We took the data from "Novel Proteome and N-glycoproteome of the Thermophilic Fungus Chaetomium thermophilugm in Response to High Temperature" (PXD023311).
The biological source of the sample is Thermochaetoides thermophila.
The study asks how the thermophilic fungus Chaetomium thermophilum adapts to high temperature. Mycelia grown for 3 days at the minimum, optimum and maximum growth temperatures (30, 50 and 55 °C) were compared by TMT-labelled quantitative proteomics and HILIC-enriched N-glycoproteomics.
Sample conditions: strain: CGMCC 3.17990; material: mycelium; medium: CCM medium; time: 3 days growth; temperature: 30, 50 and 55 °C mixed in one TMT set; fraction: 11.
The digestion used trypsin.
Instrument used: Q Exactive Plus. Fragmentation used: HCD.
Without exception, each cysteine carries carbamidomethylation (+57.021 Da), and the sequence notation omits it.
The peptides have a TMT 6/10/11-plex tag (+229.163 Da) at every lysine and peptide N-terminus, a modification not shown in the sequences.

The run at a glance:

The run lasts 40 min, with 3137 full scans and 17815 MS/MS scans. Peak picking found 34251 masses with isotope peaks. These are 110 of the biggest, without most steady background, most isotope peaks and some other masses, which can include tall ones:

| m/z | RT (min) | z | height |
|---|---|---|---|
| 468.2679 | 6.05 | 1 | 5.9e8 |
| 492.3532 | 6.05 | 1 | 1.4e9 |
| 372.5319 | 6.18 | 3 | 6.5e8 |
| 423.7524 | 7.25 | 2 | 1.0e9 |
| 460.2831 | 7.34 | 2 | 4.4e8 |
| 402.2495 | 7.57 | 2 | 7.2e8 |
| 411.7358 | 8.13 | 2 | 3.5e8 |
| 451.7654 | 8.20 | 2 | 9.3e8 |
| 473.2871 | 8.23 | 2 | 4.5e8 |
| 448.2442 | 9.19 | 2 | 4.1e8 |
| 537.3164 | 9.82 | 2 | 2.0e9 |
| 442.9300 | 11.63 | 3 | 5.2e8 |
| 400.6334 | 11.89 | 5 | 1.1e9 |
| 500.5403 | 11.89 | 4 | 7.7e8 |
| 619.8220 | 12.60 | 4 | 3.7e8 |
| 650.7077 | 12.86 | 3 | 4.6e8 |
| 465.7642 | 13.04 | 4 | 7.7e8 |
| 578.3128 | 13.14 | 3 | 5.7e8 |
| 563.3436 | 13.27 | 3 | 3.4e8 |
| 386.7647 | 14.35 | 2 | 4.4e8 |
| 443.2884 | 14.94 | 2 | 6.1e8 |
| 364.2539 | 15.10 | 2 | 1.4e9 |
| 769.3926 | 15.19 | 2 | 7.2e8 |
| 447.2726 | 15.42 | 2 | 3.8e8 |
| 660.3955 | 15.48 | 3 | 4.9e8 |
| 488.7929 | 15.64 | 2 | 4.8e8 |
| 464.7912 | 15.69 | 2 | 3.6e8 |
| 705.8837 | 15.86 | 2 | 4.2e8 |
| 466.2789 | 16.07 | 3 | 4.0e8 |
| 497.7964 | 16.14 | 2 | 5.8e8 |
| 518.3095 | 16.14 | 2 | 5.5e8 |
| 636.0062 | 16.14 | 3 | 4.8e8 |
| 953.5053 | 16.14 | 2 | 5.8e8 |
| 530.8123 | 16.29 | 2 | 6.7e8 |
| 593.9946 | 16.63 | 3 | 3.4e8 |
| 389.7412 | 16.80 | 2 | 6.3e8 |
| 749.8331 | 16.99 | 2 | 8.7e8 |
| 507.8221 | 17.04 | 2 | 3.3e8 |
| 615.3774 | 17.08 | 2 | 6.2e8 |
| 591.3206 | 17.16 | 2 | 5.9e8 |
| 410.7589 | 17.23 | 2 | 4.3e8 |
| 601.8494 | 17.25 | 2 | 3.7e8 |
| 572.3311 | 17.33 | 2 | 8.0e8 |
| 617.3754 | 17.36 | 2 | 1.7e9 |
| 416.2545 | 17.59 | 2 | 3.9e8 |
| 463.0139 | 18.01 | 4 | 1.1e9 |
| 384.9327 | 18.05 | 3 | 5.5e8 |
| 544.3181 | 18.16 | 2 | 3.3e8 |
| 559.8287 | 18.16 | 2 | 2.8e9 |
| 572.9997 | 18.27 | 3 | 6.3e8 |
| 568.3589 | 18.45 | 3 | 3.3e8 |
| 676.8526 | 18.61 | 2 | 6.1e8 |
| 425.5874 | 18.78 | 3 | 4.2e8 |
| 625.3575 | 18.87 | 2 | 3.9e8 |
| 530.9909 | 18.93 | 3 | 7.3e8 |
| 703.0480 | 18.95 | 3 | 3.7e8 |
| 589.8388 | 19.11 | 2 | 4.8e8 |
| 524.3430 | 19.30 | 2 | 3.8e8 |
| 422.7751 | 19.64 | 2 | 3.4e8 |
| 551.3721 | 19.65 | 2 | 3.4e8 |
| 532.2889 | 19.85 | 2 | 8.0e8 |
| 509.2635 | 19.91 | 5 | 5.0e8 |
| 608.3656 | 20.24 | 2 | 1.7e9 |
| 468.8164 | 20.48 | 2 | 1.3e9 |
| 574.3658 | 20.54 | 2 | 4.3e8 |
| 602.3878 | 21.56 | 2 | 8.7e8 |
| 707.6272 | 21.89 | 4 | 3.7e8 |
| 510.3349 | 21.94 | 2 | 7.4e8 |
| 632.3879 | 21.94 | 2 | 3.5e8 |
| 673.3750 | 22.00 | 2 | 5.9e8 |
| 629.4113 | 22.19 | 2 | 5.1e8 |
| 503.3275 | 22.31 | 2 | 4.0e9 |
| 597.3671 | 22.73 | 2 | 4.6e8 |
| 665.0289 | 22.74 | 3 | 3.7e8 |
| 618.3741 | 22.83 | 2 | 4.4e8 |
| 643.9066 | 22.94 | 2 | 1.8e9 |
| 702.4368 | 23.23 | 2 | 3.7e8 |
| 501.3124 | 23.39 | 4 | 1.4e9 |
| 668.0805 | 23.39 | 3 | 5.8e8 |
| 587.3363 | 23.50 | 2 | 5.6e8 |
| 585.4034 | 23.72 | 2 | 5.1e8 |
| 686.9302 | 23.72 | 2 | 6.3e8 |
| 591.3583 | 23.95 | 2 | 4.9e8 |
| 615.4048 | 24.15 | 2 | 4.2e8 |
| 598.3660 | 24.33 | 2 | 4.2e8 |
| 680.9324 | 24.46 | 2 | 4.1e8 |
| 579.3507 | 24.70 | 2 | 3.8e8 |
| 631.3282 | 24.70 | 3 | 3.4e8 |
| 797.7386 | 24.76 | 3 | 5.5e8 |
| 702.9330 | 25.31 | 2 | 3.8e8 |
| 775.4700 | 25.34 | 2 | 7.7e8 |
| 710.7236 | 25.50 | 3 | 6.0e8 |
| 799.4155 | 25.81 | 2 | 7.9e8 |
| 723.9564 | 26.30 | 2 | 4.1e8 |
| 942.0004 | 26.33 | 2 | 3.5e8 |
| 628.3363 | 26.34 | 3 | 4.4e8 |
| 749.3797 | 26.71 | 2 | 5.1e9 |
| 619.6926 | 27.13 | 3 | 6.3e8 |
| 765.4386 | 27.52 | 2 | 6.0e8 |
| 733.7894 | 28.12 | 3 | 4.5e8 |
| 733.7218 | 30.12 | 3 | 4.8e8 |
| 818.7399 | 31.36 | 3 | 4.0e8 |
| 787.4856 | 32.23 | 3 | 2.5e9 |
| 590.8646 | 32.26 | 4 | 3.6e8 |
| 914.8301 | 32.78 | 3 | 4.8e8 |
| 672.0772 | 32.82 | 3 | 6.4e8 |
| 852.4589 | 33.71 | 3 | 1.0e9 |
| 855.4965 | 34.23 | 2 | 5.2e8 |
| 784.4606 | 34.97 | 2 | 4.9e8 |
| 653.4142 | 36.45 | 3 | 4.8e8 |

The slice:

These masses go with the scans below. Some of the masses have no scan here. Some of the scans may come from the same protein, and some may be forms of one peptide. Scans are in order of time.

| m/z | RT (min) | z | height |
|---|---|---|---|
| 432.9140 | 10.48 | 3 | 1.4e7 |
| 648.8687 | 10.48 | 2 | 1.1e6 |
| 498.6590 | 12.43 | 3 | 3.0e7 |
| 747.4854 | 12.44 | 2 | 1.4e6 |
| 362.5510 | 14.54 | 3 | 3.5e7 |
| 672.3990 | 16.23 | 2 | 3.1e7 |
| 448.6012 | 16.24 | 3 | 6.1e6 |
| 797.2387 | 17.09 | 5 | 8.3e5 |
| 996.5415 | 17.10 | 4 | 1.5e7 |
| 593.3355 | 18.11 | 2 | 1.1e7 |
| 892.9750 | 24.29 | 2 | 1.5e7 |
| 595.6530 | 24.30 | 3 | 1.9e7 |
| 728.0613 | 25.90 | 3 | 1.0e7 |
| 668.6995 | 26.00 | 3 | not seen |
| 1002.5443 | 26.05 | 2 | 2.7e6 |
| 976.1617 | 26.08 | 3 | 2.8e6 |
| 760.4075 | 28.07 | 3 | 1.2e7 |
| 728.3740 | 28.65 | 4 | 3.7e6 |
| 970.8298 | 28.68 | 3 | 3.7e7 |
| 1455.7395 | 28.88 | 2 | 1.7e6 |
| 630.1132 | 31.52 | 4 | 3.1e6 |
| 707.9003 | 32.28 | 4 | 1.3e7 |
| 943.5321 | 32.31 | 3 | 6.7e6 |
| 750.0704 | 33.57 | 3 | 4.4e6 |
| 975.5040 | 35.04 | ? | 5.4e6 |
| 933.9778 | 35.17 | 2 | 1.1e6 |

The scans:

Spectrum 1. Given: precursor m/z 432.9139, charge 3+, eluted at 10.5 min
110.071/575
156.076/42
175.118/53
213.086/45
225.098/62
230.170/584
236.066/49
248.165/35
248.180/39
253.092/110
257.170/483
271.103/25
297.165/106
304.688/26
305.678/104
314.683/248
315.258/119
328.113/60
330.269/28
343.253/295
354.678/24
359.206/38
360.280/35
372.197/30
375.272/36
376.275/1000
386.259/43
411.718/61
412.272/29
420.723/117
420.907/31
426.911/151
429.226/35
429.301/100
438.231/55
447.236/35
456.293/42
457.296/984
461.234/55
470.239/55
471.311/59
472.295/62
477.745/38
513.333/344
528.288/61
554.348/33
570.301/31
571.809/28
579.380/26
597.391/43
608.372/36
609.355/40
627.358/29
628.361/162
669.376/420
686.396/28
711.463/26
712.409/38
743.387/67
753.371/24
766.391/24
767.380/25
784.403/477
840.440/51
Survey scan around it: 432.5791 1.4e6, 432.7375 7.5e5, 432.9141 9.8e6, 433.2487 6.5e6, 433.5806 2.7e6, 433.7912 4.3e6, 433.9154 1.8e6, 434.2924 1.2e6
Peaks accounted for: {"376.28": "y1", "513.33": "y2", "257.17": "y2 2+", "628.36": "y3", "314.68": "y3 2+", "743.39": "y4", "372.20": "y4 2+", "840.44": "y5", "420.72": "y5 2+", "477.75": "y6 2+", "343.25": "b1", "457.30": "b2", "554.35": "b3", "669.38": "b4", "784.40": "b5", "461.23": "b6 2+", "305.68": "y3-H2O 2+", "411.72": "y5-H2O 2+", "766.39": "b5-H2O", "767.38": "b5-NH3", "315.26": "a1", "429.30": "a2", "426.91": "p-H2O 3+", "213.09": "PD internal", "225.10": "DH-CO internal", "253.09": "DH internal", "328.11": "PDD internal", "110.07": "Imm-H", "230.17": "tag ion"}
Suggested sequence: LNPDDHK - high
Source protein: Uncharacterized protein (CTHT_0039320, G0S3Y5, Chaetomium thermophilum)

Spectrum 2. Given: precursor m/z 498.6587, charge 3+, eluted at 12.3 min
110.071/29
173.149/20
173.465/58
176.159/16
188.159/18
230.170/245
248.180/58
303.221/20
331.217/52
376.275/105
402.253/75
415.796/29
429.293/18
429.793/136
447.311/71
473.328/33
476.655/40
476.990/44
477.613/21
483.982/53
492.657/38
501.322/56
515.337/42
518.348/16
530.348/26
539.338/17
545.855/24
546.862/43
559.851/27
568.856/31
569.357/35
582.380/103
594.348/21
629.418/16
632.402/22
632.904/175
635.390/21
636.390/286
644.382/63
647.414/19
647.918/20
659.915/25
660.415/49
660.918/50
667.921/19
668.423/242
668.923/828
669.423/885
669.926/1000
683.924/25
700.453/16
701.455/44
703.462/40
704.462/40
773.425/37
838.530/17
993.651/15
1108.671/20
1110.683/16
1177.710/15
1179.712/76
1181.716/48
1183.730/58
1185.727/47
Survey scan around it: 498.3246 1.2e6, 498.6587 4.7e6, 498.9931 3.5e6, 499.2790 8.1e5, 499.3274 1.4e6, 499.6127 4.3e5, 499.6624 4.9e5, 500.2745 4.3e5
Peaks accounted for: {"376.28": "y1", "539.34": "y2", "636.39": "y3", "993.65": "y4", "546.86": "y5 2+", "582.38": "y6 2+", "331.22": "b1", "402.25": "b2", "501.32": "b3", "429.79": "b4 2+", "559.85": "b6 2+", "303.22": "a1", "473.33": "a3", "492.66": "p-H2O 3+", "230.17": "tag ion"}
Suggested sequence: TAVKPYK - high
Source protein: cysteine--tRNA ligase (CTHT_0064250, G0SEM2, Chaetomium thermophilum)

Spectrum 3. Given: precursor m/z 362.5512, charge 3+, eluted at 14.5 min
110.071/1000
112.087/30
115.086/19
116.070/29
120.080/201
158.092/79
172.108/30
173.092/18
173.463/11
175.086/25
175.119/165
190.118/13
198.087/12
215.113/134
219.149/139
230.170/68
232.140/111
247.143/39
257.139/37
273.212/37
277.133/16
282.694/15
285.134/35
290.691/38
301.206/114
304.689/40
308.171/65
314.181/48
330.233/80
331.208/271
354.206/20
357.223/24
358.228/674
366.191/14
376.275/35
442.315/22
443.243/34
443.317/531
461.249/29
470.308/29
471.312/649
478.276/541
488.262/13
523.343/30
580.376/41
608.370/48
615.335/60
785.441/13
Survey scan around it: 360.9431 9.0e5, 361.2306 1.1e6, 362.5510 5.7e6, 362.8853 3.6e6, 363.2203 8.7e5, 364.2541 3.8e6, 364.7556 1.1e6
Peaks accounted for: {"175.12": "y1", "232.14": "y2", "331.21": "y3", "478.28": "y4", "615.34": "y5", "308.17": "y5 2+", "785.44": "y7", "301.21": "b1", "358.23": "b2", "471.31": "b3", "608.37": "b4", "304.69": "b4 2+", "158.09": "y1-NH3", "215.11": "y2-NH3", "314.18": "y3-NH3", "461.25": "y4-NH3", "273.21": "a1", "330.23": "a2", "443.32": "a3", "580.38": "a4", "219.15": "FV-CO internal", "247.14": "FV internal", "257.14": "HF-CO internal", "285.13": "HF internal", "110.07": "Imm-H", "112.09": "Imm-R-NH3", "120.08": "Imm-F", "230.17": "tag ion"}
Suggested sequence: AGLHFVGR - high
Source protein: CTP synthase (CTHT_0000390, G0RXU2, Chaetomium thermophilum)

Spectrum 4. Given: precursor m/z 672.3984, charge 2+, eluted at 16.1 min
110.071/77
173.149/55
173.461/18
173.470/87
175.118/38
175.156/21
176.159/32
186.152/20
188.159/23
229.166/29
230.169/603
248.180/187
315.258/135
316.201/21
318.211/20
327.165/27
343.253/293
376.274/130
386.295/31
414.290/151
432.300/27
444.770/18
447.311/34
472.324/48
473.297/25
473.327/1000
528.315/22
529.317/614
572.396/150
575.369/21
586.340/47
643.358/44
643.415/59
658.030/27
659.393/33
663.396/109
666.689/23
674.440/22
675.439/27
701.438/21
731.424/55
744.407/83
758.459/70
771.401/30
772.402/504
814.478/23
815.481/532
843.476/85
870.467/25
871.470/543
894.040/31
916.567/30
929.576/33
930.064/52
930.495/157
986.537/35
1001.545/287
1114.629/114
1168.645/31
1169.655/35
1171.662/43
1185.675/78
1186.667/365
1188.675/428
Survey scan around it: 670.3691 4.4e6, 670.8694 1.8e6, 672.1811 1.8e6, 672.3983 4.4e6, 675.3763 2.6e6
Peaks accounted for: {"376.27": "y1", "473.33": "y2", "572.40": "y3", "701.44": "y4", "758.46": "y5", "815.48": "y6", "1001.55": "y8", "343.25": "b1", "414.29": "b2", "529.32": "b3", "586.34": "b4", "643.36": "b5", "772.40": "b6", "871.47": "b7", "315.26": "a1", "386.30": "a2", "744.41": "a6", "843.48": "a7", "663.40": "p-H2O 2+", "230.17": "tag ion"}
Suggested sequence: LADGGEVPK - high
Source protein: cysteine--tRNA ligase (CTHT_0064250, G0SEM2, Chaetomium thermophilum)

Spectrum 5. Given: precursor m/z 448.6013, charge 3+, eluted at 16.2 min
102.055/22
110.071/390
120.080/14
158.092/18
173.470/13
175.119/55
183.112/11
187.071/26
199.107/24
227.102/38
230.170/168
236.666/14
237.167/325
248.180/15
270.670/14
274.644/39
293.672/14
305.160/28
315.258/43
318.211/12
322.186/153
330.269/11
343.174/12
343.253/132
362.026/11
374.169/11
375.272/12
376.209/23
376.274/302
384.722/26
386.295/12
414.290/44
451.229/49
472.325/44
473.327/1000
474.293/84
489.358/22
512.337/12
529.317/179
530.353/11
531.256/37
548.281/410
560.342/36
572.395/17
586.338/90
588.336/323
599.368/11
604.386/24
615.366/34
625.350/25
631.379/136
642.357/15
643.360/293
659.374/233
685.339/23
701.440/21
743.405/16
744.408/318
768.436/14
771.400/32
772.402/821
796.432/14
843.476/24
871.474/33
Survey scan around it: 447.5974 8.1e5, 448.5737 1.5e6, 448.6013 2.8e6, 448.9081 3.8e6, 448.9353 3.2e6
The same neutral mass as scan 4, at another charge and at about the same time. The peaks in common include that scan's b4, b5, b6, b7, y1, y2, y3 and y4.
Peaks accounted for: {"376.27": "y1", "473.33": "y2", "237.17": "y2 2+", "572.40": "y3", "701.44": "y4", "343.25": "b1", "414.29": "b2", "529.32": "b3", "586.34": "b4", "643.36": "b5", "772.40": "b6", "871.47": "b7", "625.35": "b5-H2O", "315.26": "a1", "386.30": "a2", "615.37": "a5", "744.41": "a6", "843.48": "a7", "187.07": "AD internal", "102.06": "Imm-E", "230.17": "tag ion"}
Suggested sequence: LADGGEVPK - high
Source protein: cysteine--tRNA ligase (CTHT_0064250, G0SEM2, Chaetomium thermophilum)

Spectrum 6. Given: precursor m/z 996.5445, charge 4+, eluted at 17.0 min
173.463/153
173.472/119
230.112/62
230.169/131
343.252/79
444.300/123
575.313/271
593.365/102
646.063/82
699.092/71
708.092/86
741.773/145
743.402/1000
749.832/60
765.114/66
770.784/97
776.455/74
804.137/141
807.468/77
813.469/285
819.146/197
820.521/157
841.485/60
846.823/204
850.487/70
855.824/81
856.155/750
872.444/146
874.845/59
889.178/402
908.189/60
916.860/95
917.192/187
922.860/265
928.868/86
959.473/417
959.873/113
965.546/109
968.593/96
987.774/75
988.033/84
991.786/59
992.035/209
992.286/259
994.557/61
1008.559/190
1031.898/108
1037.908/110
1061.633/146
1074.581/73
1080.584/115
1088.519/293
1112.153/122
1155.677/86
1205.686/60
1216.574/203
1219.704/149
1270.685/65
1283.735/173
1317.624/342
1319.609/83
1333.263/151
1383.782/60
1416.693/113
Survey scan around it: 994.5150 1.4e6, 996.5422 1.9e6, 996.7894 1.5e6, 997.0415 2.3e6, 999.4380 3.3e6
Peaks accounted for: {"575.31": "y5", "743.40": "y7", "872.44": "y8", "959.47": "y9", "1088.52": "y10", "1216.57": "y11", "1317.62": "y12", "1416.69": "y13", "343.25": "b1", "444.30": "b2", "593.37": "b7 2+", "820.52": "b9 2+", "968.59": "b12 2+", "646.06": "b12 3+", "1061.63": "b13 2+", "708.09": "b13 3+", "1112.15": "b14 2+", "741.77": "b14 3+", "1155.68": "b15 2+", "770.78": "b15 3+", "1219.70": "b16 2+", "813.47": "b16 3+", "1283.74": "b17 2+", "856.16": "b17 3+", "1333.26": "b18 2+", "889.18": "b18 3+", "1383.78": "b19 2+", "922.86": "b19 3+", "965.55": "b20 3+", "1008.56": "b21 3+", "1080.58": "b23 3+", "991.79": "p-H2O 4+", "992.04": "p-NH3 4+", "230.11": "TQ internal", "230.17": "tag ion", "992.29": "p-NH3 4+ M+1"}
Suggested sequence: LTPASEKPKPQAWTSQQVTQESEPAPTTTR picked at isotope +1 - high
Source protein: Uncharacterized protein (CTHT_0039320, G0S3Y5, Chaetomium thermophilum)

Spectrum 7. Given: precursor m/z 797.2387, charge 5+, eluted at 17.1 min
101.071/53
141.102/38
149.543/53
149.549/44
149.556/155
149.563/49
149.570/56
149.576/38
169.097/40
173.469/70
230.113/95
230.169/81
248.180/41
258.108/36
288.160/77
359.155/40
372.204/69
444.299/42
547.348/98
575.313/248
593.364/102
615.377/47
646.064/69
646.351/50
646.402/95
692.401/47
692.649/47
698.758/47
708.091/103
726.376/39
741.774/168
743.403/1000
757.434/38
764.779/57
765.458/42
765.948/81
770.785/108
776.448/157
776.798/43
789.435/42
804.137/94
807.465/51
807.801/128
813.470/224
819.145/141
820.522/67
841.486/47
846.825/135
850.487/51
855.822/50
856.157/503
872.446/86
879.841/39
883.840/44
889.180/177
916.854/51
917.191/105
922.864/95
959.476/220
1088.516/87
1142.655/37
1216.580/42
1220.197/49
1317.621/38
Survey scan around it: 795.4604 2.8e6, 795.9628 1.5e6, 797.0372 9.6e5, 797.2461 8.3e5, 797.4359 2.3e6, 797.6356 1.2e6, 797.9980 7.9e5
Peaks accounted for: {"575.31": "y5", "288.16": "y5 2+", "646.35": "y6", "743.40": "y7", "372.20": "y7 2+", "872.45": "y8", "959.48": "y9", "1088.52": "y10", "1216.58": "y11", "1317.62": "y12", "444.30": "b2", "593.36": "b7 2+", "820.52": "b9 2+", "547.35": "b9 3+", "646.06": "b12 3+", "708.09": "b13 3+", "741.77": "b14 3+", "770.79": "b15 3+", "813.47": "b16 3+", "856.16": "b17 3+", "889.18": "b18 3+", "922.86": "b19 3+", "726.38": "y7-NH3", "141.10": "PA-CO internal", "169.10": "PA internal", "230.11": "TQ internal", "258.11": "QE internal", "359.16": "TQE internal", "101.07": "Imm-Q", "230.17": "tag ion", "646.40": "b12 3+ M+1"}
Suggested sequence: LTPASEKPKPQAWTSQQVTQESEPAPTTTR - fairly high
Source protein: Uncharacterized protein (CTHT_0039320, G0S3Y5, Chaetomium thermophilum)

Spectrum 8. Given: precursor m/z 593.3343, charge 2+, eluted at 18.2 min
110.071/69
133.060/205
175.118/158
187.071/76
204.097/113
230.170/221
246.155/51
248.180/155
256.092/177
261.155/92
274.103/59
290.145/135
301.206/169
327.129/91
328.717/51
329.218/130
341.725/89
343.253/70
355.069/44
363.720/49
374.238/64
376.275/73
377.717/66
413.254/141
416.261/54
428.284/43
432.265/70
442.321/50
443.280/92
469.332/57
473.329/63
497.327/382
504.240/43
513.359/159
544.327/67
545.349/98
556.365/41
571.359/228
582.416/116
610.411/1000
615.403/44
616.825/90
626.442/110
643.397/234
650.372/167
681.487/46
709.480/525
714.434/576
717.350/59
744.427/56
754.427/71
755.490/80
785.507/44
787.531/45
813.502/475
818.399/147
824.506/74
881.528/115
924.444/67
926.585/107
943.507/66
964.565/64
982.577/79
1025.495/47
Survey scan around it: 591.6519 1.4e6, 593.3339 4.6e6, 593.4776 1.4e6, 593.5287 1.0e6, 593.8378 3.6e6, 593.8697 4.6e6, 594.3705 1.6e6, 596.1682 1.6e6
Peaks accounted for: {"133.06": "y1", "204.10": "y2", "301.21": "b1", "497.33": "b3", "610.41": "b4", "709.48": "b5", "824.51": "b6", "881.53": "b7", "982.58": "b8", "187.07": "y2-NH3", "964.57": "b8-H2O", "469.33": "a3", "582.42": "a4", "681.49": "a5", "256.09": "N[Deamidated]GT-H2O internal", "274.10": "N[Deamidated]GT internal", "230.17": "tag ion"}
Suggested sequence: APVIVN[Deamidated]GTAN - high
Source protein: CTP synthase (CTHT_0000390, G0RXU2, Chaetomium thermophilum)

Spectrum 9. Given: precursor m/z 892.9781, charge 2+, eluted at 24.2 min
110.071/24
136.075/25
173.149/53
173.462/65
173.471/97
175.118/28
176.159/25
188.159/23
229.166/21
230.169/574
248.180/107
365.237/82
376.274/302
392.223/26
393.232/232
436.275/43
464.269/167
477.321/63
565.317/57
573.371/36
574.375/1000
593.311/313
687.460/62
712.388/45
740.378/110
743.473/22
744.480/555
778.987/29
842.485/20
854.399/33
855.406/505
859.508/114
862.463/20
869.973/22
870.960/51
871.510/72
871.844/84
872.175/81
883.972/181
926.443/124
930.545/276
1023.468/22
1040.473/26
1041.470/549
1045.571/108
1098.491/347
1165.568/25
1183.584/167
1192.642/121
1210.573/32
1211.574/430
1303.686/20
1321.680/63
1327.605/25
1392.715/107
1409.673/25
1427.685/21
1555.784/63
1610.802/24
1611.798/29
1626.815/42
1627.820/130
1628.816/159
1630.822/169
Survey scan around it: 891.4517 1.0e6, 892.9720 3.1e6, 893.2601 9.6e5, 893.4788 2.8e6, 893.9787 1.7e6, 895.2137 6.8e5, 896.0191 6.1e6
Peaks accounted for: {"376.27": "y1", "477.32": "y2", "574.38": "y3", "687.46": "y4", "744.48": "y5", "859.51": "y6", "930.55": "y7", "1045.57": "y8", "1192.64": "y9", "1321.68": "y10", "1392.72": "y11", "393.23": "b1", "464.27": "b2", "593.31": "b3", "740.38": "b4", "855.41": "b5", "926.44": "b6", "1041.47": "b7", "1098.49": "b8", "1211.57": "b9", "1409.67": "b11", "842.49": "y6-NH3", "1023.47": "b7-H2O", "365.24": "a1", "436.28": "a2", "565.32": "a3", "712.39": "a4", "1183.58": "a9", "883.97": "p-H2O 2+", "136.08": "Imm-Y", "230.17": "tag ion"}
Suggested sequence: YAEFDADGLPTK - high
Source protein: cysteine--tRNA ligase (CTHT_0064250, G0SEM2, Chaetomium thermophilum)

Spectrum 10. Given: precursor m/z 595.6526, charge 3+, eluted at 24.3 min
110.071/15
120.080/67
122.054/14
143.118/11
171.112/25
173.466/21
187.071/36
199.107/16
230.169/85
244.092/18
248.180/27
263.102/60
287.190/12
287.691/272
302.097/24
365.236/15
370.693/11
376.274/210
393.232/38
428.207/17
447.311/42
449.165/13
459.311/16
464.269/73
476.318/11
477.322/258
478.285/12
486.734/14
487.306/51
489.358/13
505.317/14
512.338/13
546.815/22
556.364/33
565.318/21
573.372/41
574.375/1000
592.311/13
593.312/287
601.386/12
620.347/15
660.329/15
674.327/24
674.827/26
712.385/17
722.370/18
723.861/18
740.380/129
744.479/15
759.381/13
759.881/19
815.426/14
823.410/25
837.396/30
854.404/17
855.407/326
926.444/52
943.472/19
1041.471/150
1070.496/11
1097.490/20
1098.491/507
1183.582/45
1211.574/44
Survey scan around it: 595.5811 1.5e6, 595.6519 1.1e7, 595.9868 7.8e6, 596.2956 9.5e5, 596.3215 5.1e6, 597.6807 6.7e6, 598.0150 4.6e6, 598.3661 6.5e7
The same neutral mass as scan 9, in a different charge state and at about the same time. Shared peaks include that scan's b6, b7, b8, b9, y1, y2, y3 and y5.
Peaks accounted for: {"376.27": "y1", "477.32": "y2", "574.38": "y3", "287.69": "y3 2+", "744.48": "y5", "393.23": "b1", "464.27": "b2", "593.31": "b3", "740.38": "b4", "855.41": "b5", "926.44": "b6", "1041.47": "b7", "1098.49": "b8", "1211.57": "b9", "459.31": "y2-H2O", "556.36": "y3-H2O", "722.37": "b4-H2O", "837.40": "b5-H2O", "365.24": "a1", "565.32": "a3", "712.39": "a4", "1070.50": "a8", "1183.58": "a9", "143.12": "GL-CO internal", "171.11": "GL internal", "187.07": "DA internal", "199.11": "PT internal", "244.09": "ADG internal", "263.10": "FD internal", "302.10": "DAD internal", "449.17": "FDAD internal", "120.08": "Imm-F", "230.17": "tag ion"}
Suggested sequence: YAEFDADGLPTK - high
Source protein: cysteine--tRNA ligase (CTHT_0064250, G0SEM2, Chaetomium thermophilum)

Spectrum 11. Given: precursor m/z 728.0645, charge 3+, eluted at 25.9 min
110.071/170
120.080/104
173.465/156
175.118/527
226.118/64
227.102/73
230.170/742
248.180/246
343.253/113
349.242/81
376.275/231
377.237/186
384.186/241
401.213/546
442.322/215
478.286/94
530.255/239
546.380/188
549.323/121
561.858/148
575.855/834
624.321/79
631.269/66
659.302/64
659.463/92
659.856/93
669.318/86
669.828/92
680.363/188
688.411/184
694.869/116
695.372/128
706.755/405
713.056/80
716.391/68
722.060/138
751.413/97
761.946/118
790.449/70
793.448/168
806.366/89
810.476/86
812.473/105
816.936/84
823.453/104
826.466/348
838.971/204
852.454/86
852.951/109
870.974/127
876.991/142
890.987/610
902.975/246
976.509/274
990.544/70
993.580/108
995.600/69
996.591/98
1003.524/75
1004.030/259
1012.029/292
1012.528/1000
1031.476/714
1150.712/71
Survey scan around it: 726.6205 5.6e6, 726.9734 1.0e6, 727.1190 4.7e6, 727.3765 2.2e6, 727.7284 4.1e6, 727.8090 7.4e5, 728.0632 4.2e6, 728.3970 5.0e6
Peaks accounted for: {"175.12": "y1", "401.21": "y3", "530.26": "y4", "659.30": "y5", "806.37": "y6", "1031.48": "y8", "694.87": "y9 2+", "751.41": "y10 2+", "816.94": "y11 2+", "852.45": "y12 2+", "902.98": "y13 2+", "377.24": "b1", "478.29": "b2", "549.32": "b3", "680.36": "b4", "793.45": "b5", "1150.71": "b6", "575.86": "b6 2+", "688.41": "b8 2+", "761.95": "b9 2+", "826.47": "b10 2+", "890.99": "b11 2+", "1004.03": "b13 2+", "384.19": "y3-NH3", "349.24": "a1", "722.06": "p-NH3 3+", "226.12": "PQ internal", "227.10": "EP internal", "631.27": "PQFEE internal", "120.08": "Imm-F", "230.17": "tag ion", "695.37": "y9 2+ M+1", "852.95": "y12 2+ M+1"}
Suggested sequence: FTAMLKPQFEEPER picked at isotope +1 - high
Source protein: Uncharacterized protein (CTHT_0039320, G0S3Y5, Chaetomium thermophilum)

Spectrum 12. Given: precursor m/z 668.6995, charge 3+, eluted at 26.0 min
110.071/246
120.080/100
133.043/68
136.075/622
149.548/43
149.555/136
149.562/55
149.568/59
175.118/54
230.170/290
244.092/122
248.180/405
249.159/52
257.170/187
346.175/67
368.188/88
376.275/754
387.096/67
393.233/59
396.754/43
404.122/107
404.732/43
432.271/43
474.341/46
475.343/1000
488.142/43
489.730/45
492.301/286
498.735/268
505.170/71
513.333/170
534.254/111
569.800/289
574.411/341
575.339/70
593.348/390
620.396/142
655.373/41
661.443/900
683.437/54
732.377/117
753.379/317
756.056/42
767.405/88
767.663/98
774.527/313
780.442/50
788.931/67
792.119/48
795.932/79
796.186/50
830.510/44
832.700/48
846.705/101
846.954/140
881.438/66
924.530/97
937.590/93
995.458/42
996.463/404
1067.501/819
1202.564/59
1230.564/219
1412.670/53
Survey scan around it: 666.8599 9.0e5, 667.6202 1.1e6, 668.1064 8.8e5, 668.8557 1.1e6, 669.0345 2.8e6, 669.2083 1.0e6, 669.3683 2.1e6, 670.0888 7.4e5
Peaks accounted for: {"376.28": "y1", "475.34": "y2", "574.41": "y3", "661.44": "y4", "774.53": "y5", "937.59": "y6", "393.23": "b1", "492.30": "b2", "593.35": "b3", "753.38": "b4", "881.44": "b5", "996.46": "b6", "1067.50": "b7", "1230.56": "b8", "575.34": "b3-H2O", "1412.67": "b10-H2O", "1202.56": "a8", "244.09": "QD internal", "404.12": "CQD internal", "505.17": "TCQD internal", "133.04": "Imm-C(cam)", "136.08": "Imm-Y", "230.17": "tag ion"}
Suggested sequence: YVTCQDAYLSVVK - high
Source protein: CTP synthase (CTHT_0000390, G0RXU2, Chaetomium thermophilum)

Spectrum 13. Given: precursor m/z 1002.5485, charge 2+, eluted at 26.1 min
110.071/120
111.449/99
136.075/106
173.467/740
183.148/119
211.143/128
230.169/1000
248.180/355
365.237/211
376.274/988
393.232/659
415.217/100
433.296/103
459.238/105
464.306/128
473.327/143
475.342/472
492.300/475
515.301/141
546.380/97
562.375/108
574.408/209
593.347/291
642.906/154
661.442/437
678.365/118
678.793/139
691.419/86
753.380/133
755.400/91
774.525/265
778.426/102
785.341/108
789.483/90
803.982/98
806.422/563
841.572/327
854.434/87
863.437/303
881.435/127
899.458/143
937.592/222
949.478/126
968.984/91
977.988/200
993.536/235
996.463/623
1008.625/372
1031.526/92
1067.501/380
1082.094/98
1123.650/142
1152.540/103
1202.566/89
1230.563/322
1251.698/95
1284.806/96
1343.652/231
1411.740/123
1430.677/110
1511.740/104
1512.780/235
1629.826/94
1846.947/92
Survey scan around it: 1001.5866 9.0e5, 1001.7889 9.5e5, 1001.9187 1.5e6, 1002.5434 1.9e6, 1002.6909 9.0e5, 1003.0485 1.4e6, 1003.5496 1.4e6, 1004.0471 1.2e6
Same neutral mass as scan 12, at another charge and at about the same time. Shared peaks include scan 12's b7, b8, y1, y2, y3, y4, y5 and y6.
Peaks accounted for: {"376.27": "y1", "475.34": "y2", "574.41": "y3", "661.44": "y4", "774.53": "y5", "937.59": "y6", "1008.63": "y7", "1123.65": "y8", "1411.74": "y10", "1512.78": "y11", "393.23": "b1", "492.30": "b2", "593.35": "b3", "753.38": "b4", "881.44": "b5", "996.46": "b6", "1067.50": "b7", "1230.56": "b8", "1343.65": "b9", "1430.68": "b10", "1511.74": "b11-H2O", "365.24": "a1", "464.31": "a2", "1202.57": "a8", "993.54": "p-H2O 2+", "136.08": "Imm-Y", "230.17": "tag ion"}
Suggested sequence: YVTCQDAYLSVVK - high
Source protein: CTP synthase (CTHT_0000390, G0RXU2, Chaetomium thermophilum)

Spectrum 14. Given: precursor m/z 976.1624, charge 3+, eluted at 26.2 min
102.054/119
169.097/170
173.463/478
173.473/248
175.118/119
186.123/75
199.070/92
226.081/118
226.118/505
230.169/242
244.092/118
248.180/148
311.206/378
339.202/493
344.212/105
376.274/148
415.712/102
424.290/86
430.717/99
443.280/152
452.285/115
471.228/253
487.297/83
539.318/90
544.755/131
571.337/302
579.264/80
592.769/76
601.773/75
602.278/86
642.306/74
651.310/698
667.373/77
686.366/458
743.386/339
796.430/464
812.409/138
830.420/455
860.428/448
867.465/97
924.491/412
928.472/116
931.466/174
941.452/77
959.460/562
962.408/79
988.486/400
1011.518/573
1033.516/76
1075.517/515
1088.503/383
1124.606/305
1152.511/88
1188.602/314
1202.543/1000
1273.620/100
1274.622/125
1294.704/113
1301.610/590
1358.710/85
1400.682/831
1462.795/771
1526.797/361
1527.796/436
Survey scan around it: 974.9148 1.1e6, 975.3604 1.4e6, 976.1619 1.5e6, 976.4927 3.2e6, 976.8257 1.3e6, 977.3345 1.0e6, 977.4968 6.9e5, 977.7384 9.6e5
Peaks accounted for: {"175.12": "y1", "487.30": "y4", "860.43": "y7", "430.72": "y7 2+", "931.47": "y8", "988.49": "y9", "1075.52": "y10", "1188.60": "y11", "1358.71": "y13", "1526.80": "y15", "344.21": "b1", "443.28": "b2", "571.34": "b3", "686.37": "b4", "743.39": "b5", "830.42": "b6", "959.46": "b7", "1088.50": "b8", "1202.54": "b9", "1301.61": "b10", "1400.68": "b11", "796.43": "y7-CH4SO", "867.47": "y8-CH4SO", "924.49": "y9-CH4SO", "1011.52": "y10-CH4SO", "1124.61": "y11-CH4SO", "1294.70": "y13-CH4SO", "1462.80": "y15-CH4SO", "812.41": "b6-H2O", "941.45": "b7-H2O", "1273.62": "a10", "169.10": "PA internal", "226.12": "PAG internal", "244.09": "QD internal", "339.20": "PAGL internal", "452.29": "PAGLI internal", "539.32": "PAGLIS internal", "102.05": "Imm-E", "230.17": "tag ion", "1274.62": "a10 M+1", "1527.80": "y15 M+1"}
Suggested sequence: NVQDGSEENVVPAGLISGAPM[Oxidation]ELQAR - high
Source protein: NADH dehydrogenase [ubiquinone] iron-sulfur protein 4, mitochondrial (CTHT_0039340, G0S3Y7, Chaetomium thermophilum)

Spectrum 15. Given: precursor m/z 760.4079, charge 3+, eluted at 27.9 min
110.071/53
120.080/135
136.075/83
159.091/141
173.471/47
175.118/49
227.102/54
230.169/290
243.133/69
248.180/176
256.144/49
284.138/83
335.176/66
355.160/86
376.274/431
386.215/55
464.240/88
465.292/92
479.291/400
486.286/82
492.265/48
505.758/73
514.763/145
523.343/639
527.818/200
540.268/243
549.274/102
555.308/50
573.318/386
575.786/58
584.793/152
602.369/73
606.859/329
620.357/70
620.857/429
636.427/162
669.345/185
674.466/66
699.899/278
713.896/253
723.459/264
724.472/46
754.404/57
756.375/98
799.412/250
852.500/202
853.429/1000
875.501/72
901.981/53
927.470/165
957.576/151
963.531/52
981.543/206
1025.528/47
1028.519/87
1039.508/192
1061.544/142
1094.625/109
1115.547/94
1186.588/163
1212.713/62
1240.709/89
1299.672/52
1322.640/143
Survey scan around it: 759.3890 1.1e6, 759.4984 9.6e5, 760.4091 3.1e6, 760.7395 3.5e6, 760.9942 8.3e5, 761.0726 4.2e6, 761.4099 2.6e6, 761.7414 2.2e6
Peaks accounted for: {"175.12": "y1", "386.22": "y4", "669.35": "y6", "335.18": "y6 2+", "756.38": "y7", "853.43": "y8", "1039.51": "y9", "1322.64": "y11", "957.58": "b5", "479.29": "b5 2+", "527.82": "b6 2+", "1240.71": "b7", "620.86": "b7 2+", "713.90": "b8 2+", "1212.71": "a7", "754.40": "p-H2O 3+", "159.09": "Imm-W", "230.17": "tag ion"}
Suggested sequence: SKPGEPWWPSPWGPGR - high
Source protein: cysteine--tRNA ligase (CTHT_0064250, G0SEM2, Chaetomium thermophilum)

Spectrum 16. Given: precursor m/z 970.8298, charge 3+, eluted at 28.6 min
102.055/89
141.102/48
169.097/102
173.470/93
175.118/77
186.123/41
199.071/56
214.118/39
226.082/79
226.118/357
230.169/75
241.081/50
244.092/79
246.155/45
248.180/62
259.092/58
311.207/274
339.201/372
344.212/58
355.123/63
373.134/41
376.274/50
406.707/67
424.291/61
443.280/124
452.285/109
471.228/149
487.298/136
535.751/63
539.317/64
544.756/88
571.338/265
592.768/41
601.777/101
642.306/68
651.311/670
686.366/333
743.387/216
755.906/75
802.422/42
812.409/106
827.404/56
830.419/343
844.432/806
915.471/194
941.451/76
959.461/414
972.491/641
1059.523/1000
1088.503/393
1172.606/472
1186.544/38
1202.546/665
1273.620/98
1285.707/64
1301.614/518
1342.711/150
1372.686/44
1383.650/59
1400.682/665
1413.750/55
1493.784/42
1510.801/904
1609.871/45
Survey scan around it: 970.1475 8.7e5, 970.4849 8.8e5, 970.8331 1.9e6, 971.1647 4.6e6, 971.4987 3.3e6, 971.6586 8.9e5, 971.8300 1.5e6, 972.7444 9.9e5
Against scan 14, this peptide measures about 16.00 Da lighter. Shared peaks include scan 14's b6, b7, b8, b9, b10, b11, y1 and y4. Shifted by that mass: that scan's y7 to 844.43, y8 to 915.47, y9 to 972.49, y10 to 1059.52, y11 to 1172.61.
Peaks accounted for: {"175.12": "y1", "246.16": "y2", "487.30": "y4", "844.43": "y7", "915.47": "y8", "972.49": "y9", "1059.52": "y10", "1172.61": "y11", "1342.71": "y13", "1413.75": "y14", "1510.80": "y15", "755.91": "y15 2+", "1609.87": "y16", "344.21": "b1", "443.28": "b2", "571.34": "b3", "686.37": "b4", "743.39": "b5", "830.42": "b6", "959.46": "b7", "1088.50": "b8", "1202.55": "b9", "1301.61": "b10", "1400.68": "b11", "827.40": "y7-NH3", "1493.78": "y15-NH3", "812.41": "b6-H2O", "941.45": "b7-H2O", "1383.65": "b11-NH3", "802.42": "a6", "1273.62": "a10", "1372.69": "a11", "141.10": "PA-CO internal", "169.10": "PA internal", "186.12": "NV-CO internal", "214.12": "NV internal", "226.12": "PAG internal", "241.08": "EE-H2O internal", "244.09": "QD internal", "259.09": "EE internal", "339.20": "PAGL internal", "355.12": "EEN-H2O internal", "373.13": "EEN internal", "452.29": "PAGLI internal", "471.23": "PMEL internal", "539.32": "PAGLIS internal", "102.06": "Imm-E", "230.17": "tag ion"}
Suggested sequence: NVQDGSEENVVPAGLISGAPMELQAR - high
Source protein: NADH dehydrogenase [ubiquinone] iron-sulfur protein 4, mitochondrial (CTHT_0039340, G0S3Y7, Chaetomium thermophilum)

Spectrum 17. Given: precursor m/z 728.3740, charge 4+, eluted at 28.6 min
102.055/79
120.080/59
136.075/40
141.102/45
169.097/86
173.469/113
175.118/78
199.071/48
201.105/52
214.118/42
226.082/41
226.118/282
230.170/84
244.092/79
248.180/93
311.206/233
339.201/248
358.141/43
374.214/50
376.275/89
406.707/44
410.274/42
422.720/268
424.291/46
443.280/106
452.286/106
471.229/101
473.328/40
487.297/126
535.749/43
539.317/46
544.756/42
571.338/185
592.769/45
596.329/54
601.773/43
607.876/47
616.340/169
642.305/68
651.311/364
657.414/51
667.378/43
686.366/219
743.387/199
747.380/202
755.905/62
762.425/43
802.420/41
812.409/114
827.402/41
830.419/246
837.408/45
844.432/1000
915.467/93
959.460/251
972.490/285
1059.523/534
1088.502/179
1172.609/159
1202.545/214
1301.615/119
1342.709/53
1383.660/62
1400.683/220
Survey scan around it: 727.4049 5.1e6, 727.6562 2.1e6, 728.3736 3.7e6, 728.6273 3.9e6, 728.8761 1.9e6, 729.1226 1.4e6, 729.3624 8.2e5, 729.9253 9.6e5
Same neutral mass as scan 16, in a different charge state and at about the same time. Shared peaks include scan 16's y4, y7, y8, y9, y10, y11, y13 and y15 2+.
Peaks accounted for: {"175.12": "y1", "374.21": "y3", "487.30": "y4", "616.34": "y5", "747.38": "y6", "844.43": "y7", "422.72": "y7 2+", "915.47": "y8", "972.49": "y9", "1059.52": "y10", "1172.61": "y11", "1342.71": "y13", "755.91": "y15 2+", "443.28": "b2", "571.34": "b3", "686.37": "b4", "743.39": "b5", "830.42": "b6", "959.46": "b7", "1088.50": "b8", "1202.55": "b9", "1301.62": "b10", "1400.68": "b11", "827.40": "y7-NH3", "812.41": "b6-H2O", "1383.66": "b11-NH3", "802.42": "a6", "141.10": "PA-CO internal", "169.10": "PA internal", "214.12": "NV internal", "226.12": "PAG internal", "244.09": "QD internal", "339.20": "PAGL internal", "358.14": "PME internal", "452.29": "PAGLI internal", "471.23": "PMEL internal", "539.32": "PAGLIS internal", "102.06": "Imm-E", "230.17": "tag ion"}
Suggested sequence: NVQDGSEENVVPAGLISGAPMELQAR - high
Source protein: NADH dehydrogenase [ubiquinone] iron-sulfur protein 4, mitochondrial (CTHT_0039340, G0S3Y7, Chaetomium thermophilum)

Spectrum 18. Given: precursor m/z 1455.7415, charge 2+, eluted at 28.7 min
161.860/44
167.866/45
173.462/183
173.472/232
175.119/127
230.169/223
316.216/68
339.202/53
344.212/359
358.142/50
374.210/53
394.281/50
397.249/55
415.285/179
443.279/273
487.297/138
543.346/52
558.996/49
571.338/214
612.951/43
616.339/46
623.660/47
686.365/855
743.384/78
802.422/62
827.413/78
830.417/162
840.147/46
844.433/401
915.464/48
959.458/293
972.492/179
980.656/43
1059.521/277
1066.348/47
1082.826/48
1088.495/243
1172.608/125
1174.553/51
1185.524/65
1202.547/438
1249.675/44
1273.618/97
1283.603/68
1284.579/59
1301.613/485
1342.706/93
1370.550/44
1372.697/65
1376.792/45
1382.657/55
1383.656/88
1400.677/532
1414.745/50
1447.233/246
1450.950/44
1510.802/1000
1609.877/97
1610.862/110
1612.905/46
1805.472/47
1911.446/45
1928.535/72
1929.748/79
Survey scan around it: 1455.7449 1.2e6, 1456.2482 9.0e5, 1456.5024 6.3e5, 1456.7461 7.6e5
The same neutral mass as scan 16, at another charge and at about the same time. Shared peaks include that scan's y7, y8, y9, y10, y11, y13, y15 and y16.
Peaks accounted for: {"175.12": "y1", "374.21": "y3", "487.30": "y4", "616.34": "y5", "844.43": "y7", "915.46": "y8", "972.49": "y9", "1059.52": "y10", "1172.61": "y11", "1342.71": "y13", "1510.80": "y15", "1609.88": "y16", "344.21": "b1", "443.28": "b2", "571.34": "b3", "686.37": "b4", "743.38": "b5", "830.42": "b6", "959.46": "b7", "1088.50": "b8", "1202.55": "b9", "1301.61": "b10", "1400.68": "b11", "827.41": "y7-NH3", "1185.52": "b9-NH3", "1283.60": "b10-H2O", "1284.58": "b10-NH3", "1382.66": "b11-H2O", "1383.66": "b11-NH3", "316.22": "a1", "415.29": "a2", "543.35": "a3", "802.42": "a6", "1174.55": "a9", "1273.62": "a10", "1447.23": "p-NH3 2+", "339.20": "PAGL internal", "358.14": "PME internal", "230.17": "tag ion"}
Suggested sequence: NVQDGSEENVVPAGLISGAPMELQAR - high
Source protein: NADH dehydrogenase [ubiquinone] iron-sulfur protein 4, mitochondrial (CTHT_0039340, G0S3Y7, Chaetomium thermophilum)

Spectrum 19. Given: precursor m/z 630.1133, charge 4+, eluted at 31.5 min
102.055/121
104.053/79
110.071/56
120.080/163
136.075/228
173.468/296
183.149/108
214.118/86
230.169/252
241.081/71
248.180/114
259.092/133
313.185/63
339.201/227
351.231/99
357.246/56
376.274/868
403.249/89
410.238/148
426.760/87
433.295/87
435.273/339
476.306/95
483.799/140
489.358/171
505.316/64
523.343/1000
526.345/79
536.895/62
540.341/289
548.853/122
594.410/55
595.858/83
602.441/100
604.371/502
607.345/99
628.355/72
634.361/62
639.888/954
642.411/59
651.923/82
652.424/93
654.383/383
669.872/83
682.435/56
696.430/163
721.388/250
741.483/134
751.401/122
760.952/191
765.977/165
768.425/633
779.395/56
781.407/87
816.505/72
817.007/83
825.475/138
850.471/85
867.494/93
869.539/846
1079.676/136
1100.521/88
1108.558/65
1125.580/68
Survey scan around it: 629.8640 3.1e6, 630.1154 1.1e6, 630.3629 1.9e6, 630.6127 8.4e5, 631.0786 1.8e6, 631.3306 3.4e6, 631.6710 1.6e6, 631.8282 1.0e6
Peaks accounted for: {"376.27": "y1", "489.36": "y2", "602.44": "y3", "536.90": "y5 2+", "594.41": "y6 2+", "651.92": "y7 2+", "765.98": "y9 2+", "816.51": "y10 2+", "476.31": "b2", "607.35": "b3", "721.39": "b4", "1100.52": "b7", "104.05": "Imm-M", "120.08": "Imm-F", "136.08": "Imm-Y", "230.17": "tag ion", "652.42": "y7 2+ M+1", "817.01": "y10 2+ M+1"}
Suggested sequence: FVMNYTDIDDKIIIK picked at isotope +2 - fairly high
Source protein: cysteine--tRNA ligase (CTHT_0064250, G0SEM2, Chaetomium thermophilum)

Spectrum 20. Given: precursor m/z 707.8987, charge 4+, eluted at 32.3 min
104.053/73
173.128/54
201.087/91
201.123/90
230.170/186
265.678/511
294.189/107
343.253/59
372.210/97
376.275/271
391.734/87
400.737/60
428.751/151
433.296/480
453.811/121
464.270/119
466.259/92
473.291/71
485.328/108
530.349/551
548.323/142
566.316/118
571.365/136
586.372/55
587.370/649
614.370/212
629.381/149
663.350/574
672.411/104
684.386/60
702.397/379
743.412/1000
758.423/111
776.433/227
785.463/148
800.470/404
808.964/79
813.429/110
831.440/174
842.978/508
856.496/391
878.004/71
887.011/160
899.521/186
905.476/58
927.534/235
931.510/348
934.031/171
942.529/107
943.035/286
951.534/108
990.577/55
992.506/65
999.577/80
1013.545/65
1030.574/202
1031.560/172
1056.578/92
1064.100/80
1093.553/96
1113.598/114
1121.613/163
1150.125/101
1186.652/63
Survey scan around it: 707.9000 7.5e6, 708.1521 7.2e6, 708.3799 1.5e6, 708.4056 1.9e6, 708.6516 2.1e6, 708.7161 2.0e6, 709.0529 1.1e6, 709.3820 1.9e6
Peaks accounted for: {"376.28": "y1", "433.30": "y2", "530.35": "y3", "265.68": "y3 2+", "587.37": "y4", "294.19": "y4 2+", "702.40": "y5", "831.44": "y6", "1031.56": "y8", "808.96": "y11 2+", "887.01": "y13 2+", "951.53": "y14 2+", "343.25": "b1", "485.33": "b3", "614.37": "b4", "743.41": "b5", "856.50": "b6", "927.53": "b7", "1056.58": "b8", "1113.60": "b9", "785.46": "b11 2+", "842.98": "b12 2+", "899.52": "b13 2+", "943.04": "b14 2+", "999.58": "b15 2+", "1064.10": "b16 2+", "1121.61": "b17 2+", "1150.13": "b18 2+", "684.39": "y5-H2O", "813.43": "y6-H2O", "1013.55": "y8-H2O", "878.00": "y13-H2O 2+", "942.53": "y14-H2O 2+", "934.03": "b14-H2O 2+", "990.58": "b15-H2O 2+", "586.37": "a4", "173.13": "IS-CO internal", "201.09": "AE internal", "201.12": "IS internal", "473.29": "KD internal", "629.38": "GVKD internal", "230.17": "tag ion"}
Suggested sequence: IAAEELAEGVKDISLEDGPGK - high
Source protein: cysteine--tRNA ligase (CTHT_0064250, G0SEM2, Chaetomium thermophilum)

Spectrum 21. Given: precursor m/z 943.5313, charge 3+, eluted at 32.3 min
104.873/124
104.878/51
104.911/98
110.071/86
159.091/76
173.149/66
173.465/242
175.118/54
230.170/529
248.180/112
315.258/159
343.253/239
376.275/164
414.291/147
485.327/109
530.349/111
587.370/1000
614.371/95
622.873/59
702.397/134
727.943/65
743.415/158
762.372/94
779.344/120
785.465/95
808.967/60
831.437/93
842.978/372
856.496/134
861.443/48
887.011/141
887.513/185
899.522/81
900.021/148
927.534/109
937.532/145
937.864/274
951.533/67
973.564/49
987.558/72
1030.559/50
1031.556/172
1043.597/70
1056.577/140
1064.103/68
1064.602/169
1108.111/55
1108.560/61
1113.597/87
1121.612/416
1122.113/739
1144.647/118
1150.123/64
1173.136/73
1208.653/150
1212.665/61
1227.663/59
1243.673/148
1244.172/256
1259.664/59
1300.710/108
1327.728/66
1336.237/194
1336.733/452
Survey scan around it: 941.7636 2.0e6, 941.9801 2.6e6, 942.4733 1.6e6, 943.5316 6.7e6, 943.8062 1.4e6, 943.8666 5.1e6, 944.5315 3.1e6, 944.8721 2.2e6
The same neutral mass as scan 20, in a different charge state and at about the same time. The peaks in common include that scan's y3, y4, y5, y6, y8, y11 2+, y13 2+ and y14 2+.
Peaks accounted for: {"376.28": "y1", "530.35": "y3", "587.37": "y4", "702.40": "y5", "831.44": "y6", "1031.56": "y8", "1144.65": "y9", "1259.66": "y10", "808.97": "y11 2+", "887.01": "y13 2+", "951.53": "y14 2+", "1043.60": "y16 2+", "1108.11": "y17 2+", "1243.67": "y20 2+", "343.25": "b1", "414.29": "b2", "485.33": "b3", "614.37": "b4", "743.42": "b5", "856.50": "b6", "927.53": "b7", "1056.58": "b8", "1113.60": "b9", "1212.67": "b10", "785.47": "b11 2+", "842.98": "b12 2+", "899.52": "b13 2+", "1064.10": "b16 2+", "1121.61": "b17 2+", "1150.12": "b18 2+", "315.26": "a1", "937.53": "p-H2O 3+", "937.86": "p-NH3 3+", "230.17": "tag ion", "887.51": "y13 2+ M+1", "900.02": "b13 2+ M+1", "1064.60": "b16 2+ M+1", "1122.11": "b17 2+ M+1", "1244.17": "y20 2+ M+1"}
Suggested sequence: IAAEELAEGVKDISLEDGPGK - high
Source protein: cysteine--tRNA ligase (CTHT_0064250, G0SEM2, Chaetomium thermophilum)

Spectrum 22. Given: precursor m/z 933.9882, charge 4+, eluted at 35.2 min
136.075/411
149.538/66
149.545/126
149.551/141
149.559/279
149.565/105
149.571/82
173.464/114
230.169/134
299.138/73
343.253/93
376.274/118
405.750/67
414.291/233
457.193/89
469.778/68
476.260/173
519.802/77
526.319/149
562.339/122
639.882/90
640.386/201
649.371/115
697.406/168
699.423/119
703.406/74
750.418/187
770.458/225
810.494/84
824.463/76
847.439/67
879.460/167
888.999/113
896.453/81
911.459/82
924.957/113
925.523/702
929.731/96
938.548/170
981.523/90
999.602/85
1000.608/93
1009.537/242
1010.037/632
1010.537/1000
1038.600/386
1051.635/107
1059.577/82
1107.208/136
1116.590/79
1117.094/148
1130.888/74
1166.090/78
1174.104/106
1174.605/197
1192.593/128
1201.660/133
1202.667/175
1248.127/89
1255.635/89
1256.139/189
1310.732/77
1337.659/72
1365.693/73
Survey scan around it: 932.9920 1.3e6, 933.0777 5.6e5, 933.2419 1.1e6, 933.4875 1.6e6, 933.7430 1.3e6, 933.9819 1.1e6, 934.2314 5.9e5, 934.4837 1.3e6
Peaks accounted for: {"376.27": "y1", "562.34": "y3", "649.37": "y4", "750.42": "y5", "879.46": "y6", "414.29": "b2", "699.42": "b5", "770.46": "b6", "938.55": "b8", "1051.64": "b9", "230.17": "tag ion"}
Suggested sequence: ALGLDAPAIQVLLDEQTPDAEFSN[Deamidated]LETSGEK picked at isotope +2 - low / ALGLDAPAIQVLLDEQ[Deamidated]TPDAEFSNLETSGEK picked at isotope +2 - very low / ALGLDAPAIQVLLDEQTPDAEFSNLETSGEK picked at isotope +3 - very low
Source protein: cysteine--tRNA ligase (CTHT_0064250, G0SEM2, Chaetomium thermophilum)

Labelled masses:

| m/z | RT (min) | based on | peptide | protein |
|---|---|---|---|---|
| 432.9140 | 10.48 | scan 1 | LNPDDHK | Uncharacterized protein (G0S3Y5) |
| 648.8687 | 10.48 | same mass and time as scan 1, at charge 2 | LNPDDHK | Uncharacterized protein (G0S3Y5) |
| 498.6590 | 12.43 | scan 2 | TAVKPYK | cysteine--tRNA ligase (G0SEM2) |
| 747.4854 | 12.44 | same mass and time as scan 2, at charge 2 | TAVKPYK | cysteine--tRNA ligase (G0SEM2) |
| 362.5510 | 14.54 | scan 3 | AGLHFVGR | CTP synthase (G0RXU2) |
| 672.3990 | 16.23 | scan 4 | LADGGEVPK | cysteine--tRNA ligase (G0SEM2) |
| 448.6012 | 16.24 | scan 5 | LADGGEVPK | cysteine--tRNA ligase (G0SEM2) |
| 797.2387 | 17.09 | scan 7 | LTPASEKPKPQAWTSQQVTQESEPAPTTTR | Uncharacterized protein (G0S3Y5) |
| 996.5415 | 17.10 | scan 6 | LTPASEKPKPQAWTSQQVTQESEPAPTTTR picked at isotope +1 | Uncharacterized protein (G0S3Y5) |
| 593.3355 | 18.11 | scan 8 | APVIVN[Deamidated]GTAN | CTP synthase (G0RXU2) |
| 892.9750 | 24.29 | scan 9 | YAEFDADGLPTK | cysteine--tRNA ligase (G0SEM2) |
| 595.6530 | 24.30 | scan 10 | YAEFDADGLPTK | cysteine--tRNA ligase (G0SEM2) |
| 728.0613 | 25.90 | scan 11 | FTAMLKPQFEEPER picked at isotope +1 | Uncharacterized protein (G0S3Y5) |
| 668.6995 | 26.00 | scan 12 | YVTCQDAYLSVVK | CTP synthase (G0RXU2) |
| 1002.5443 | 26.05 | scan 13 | YVTCQDAYLSVVK | CTP synthase (G0RXU2) |
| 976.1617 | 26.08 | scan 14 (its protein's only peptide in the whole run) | NVQDGSEENVVPAGLISGAPM[Oxidation]ELQAR | NADH dehydrogenase [ubiquinone] iron-sulfur protein 4, mitochondrial (G0S3Y7) (rests on one peptide) |
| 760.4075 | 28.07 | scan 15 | SKPGEPWWPSPWGPGR | cysteine--tRNA ligase (G0SEM2) |
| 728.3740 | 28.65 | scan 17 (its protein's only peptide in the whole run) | NVQDGSEENVVPAGLISGAPMELQAR | NADH dehydrogenase [ubiquinone] iron-sulfur protein 4, mitochondrial (G0S3Y7) (rests on one peptide) |
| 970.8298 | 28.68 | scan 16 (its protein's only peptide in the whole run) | NVQDGSEENVVPAGLISGAPMELQAR | NADH dehydrogenase [ubiquinone] iron-sulfur protein 4, mitochondrial (G0S3Y7) (rests on one peptide) |
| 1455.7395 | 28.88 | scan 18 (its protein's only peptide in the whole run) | NVQDGSEENVVPAGLISGAPMELQAR | NADH dehydrogenase [ubiquinone] iron-sulfur protein 4, mitochondrial (G0S3Y7) (rests on one peptide) |
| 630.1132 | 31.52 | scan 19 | FVMNYTDIDDKIIIK picked at isotope +2 | cysteine--tRNA ligase (G0SEM2) |
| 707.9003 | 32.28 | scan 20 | IAAEELAEGVKDISLEDGPGK | cysteine--tRNA ligase (G0SEM2) |
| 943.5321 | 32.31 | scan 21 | IAAEELAEGVKDISLEDGPGK | cysteine--tRNA ligase (G0SEM2) |
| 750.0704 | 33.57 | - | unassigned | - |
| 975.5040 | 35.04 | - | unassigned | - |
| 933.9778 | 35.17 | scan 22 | ALGLDAPAIQVLLDEQTPDAEFSN[Deamidated]LETSGEK picked at isotope +2 (uncertain) | cysteine--tRNA ligase (G0SEM2) |

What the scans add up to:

- Scans 1, 6, 7 and 11: 3 peptides of Uncharacterized protein (CTHT_0039320, G0S3Y5, Chaetomium thermophilum). These scans cover residues 249-255, 872-885 and 1040-1069 of its 1262 residues.
- Scans 2, 4, 5, 9, 10, 15, 19, 20, 21 and 22: 7 peptides of cysteine--tRNA ligase (CTHT_0064250, G0SEM2, Chaetomium thermophilum). These scans cover residues 172-186, 423-438, 573-593, 690-696, 708-738 and 860-880 of its 907 residues.
- Scans 3, 8, 12 and 13: 3 peptides of CTP synthase (CTHT_0000390, G0RXU2, Chaetomium thermophilum). These scans cover residues 310-322, 501-508 and 571-580 of its 580 residues.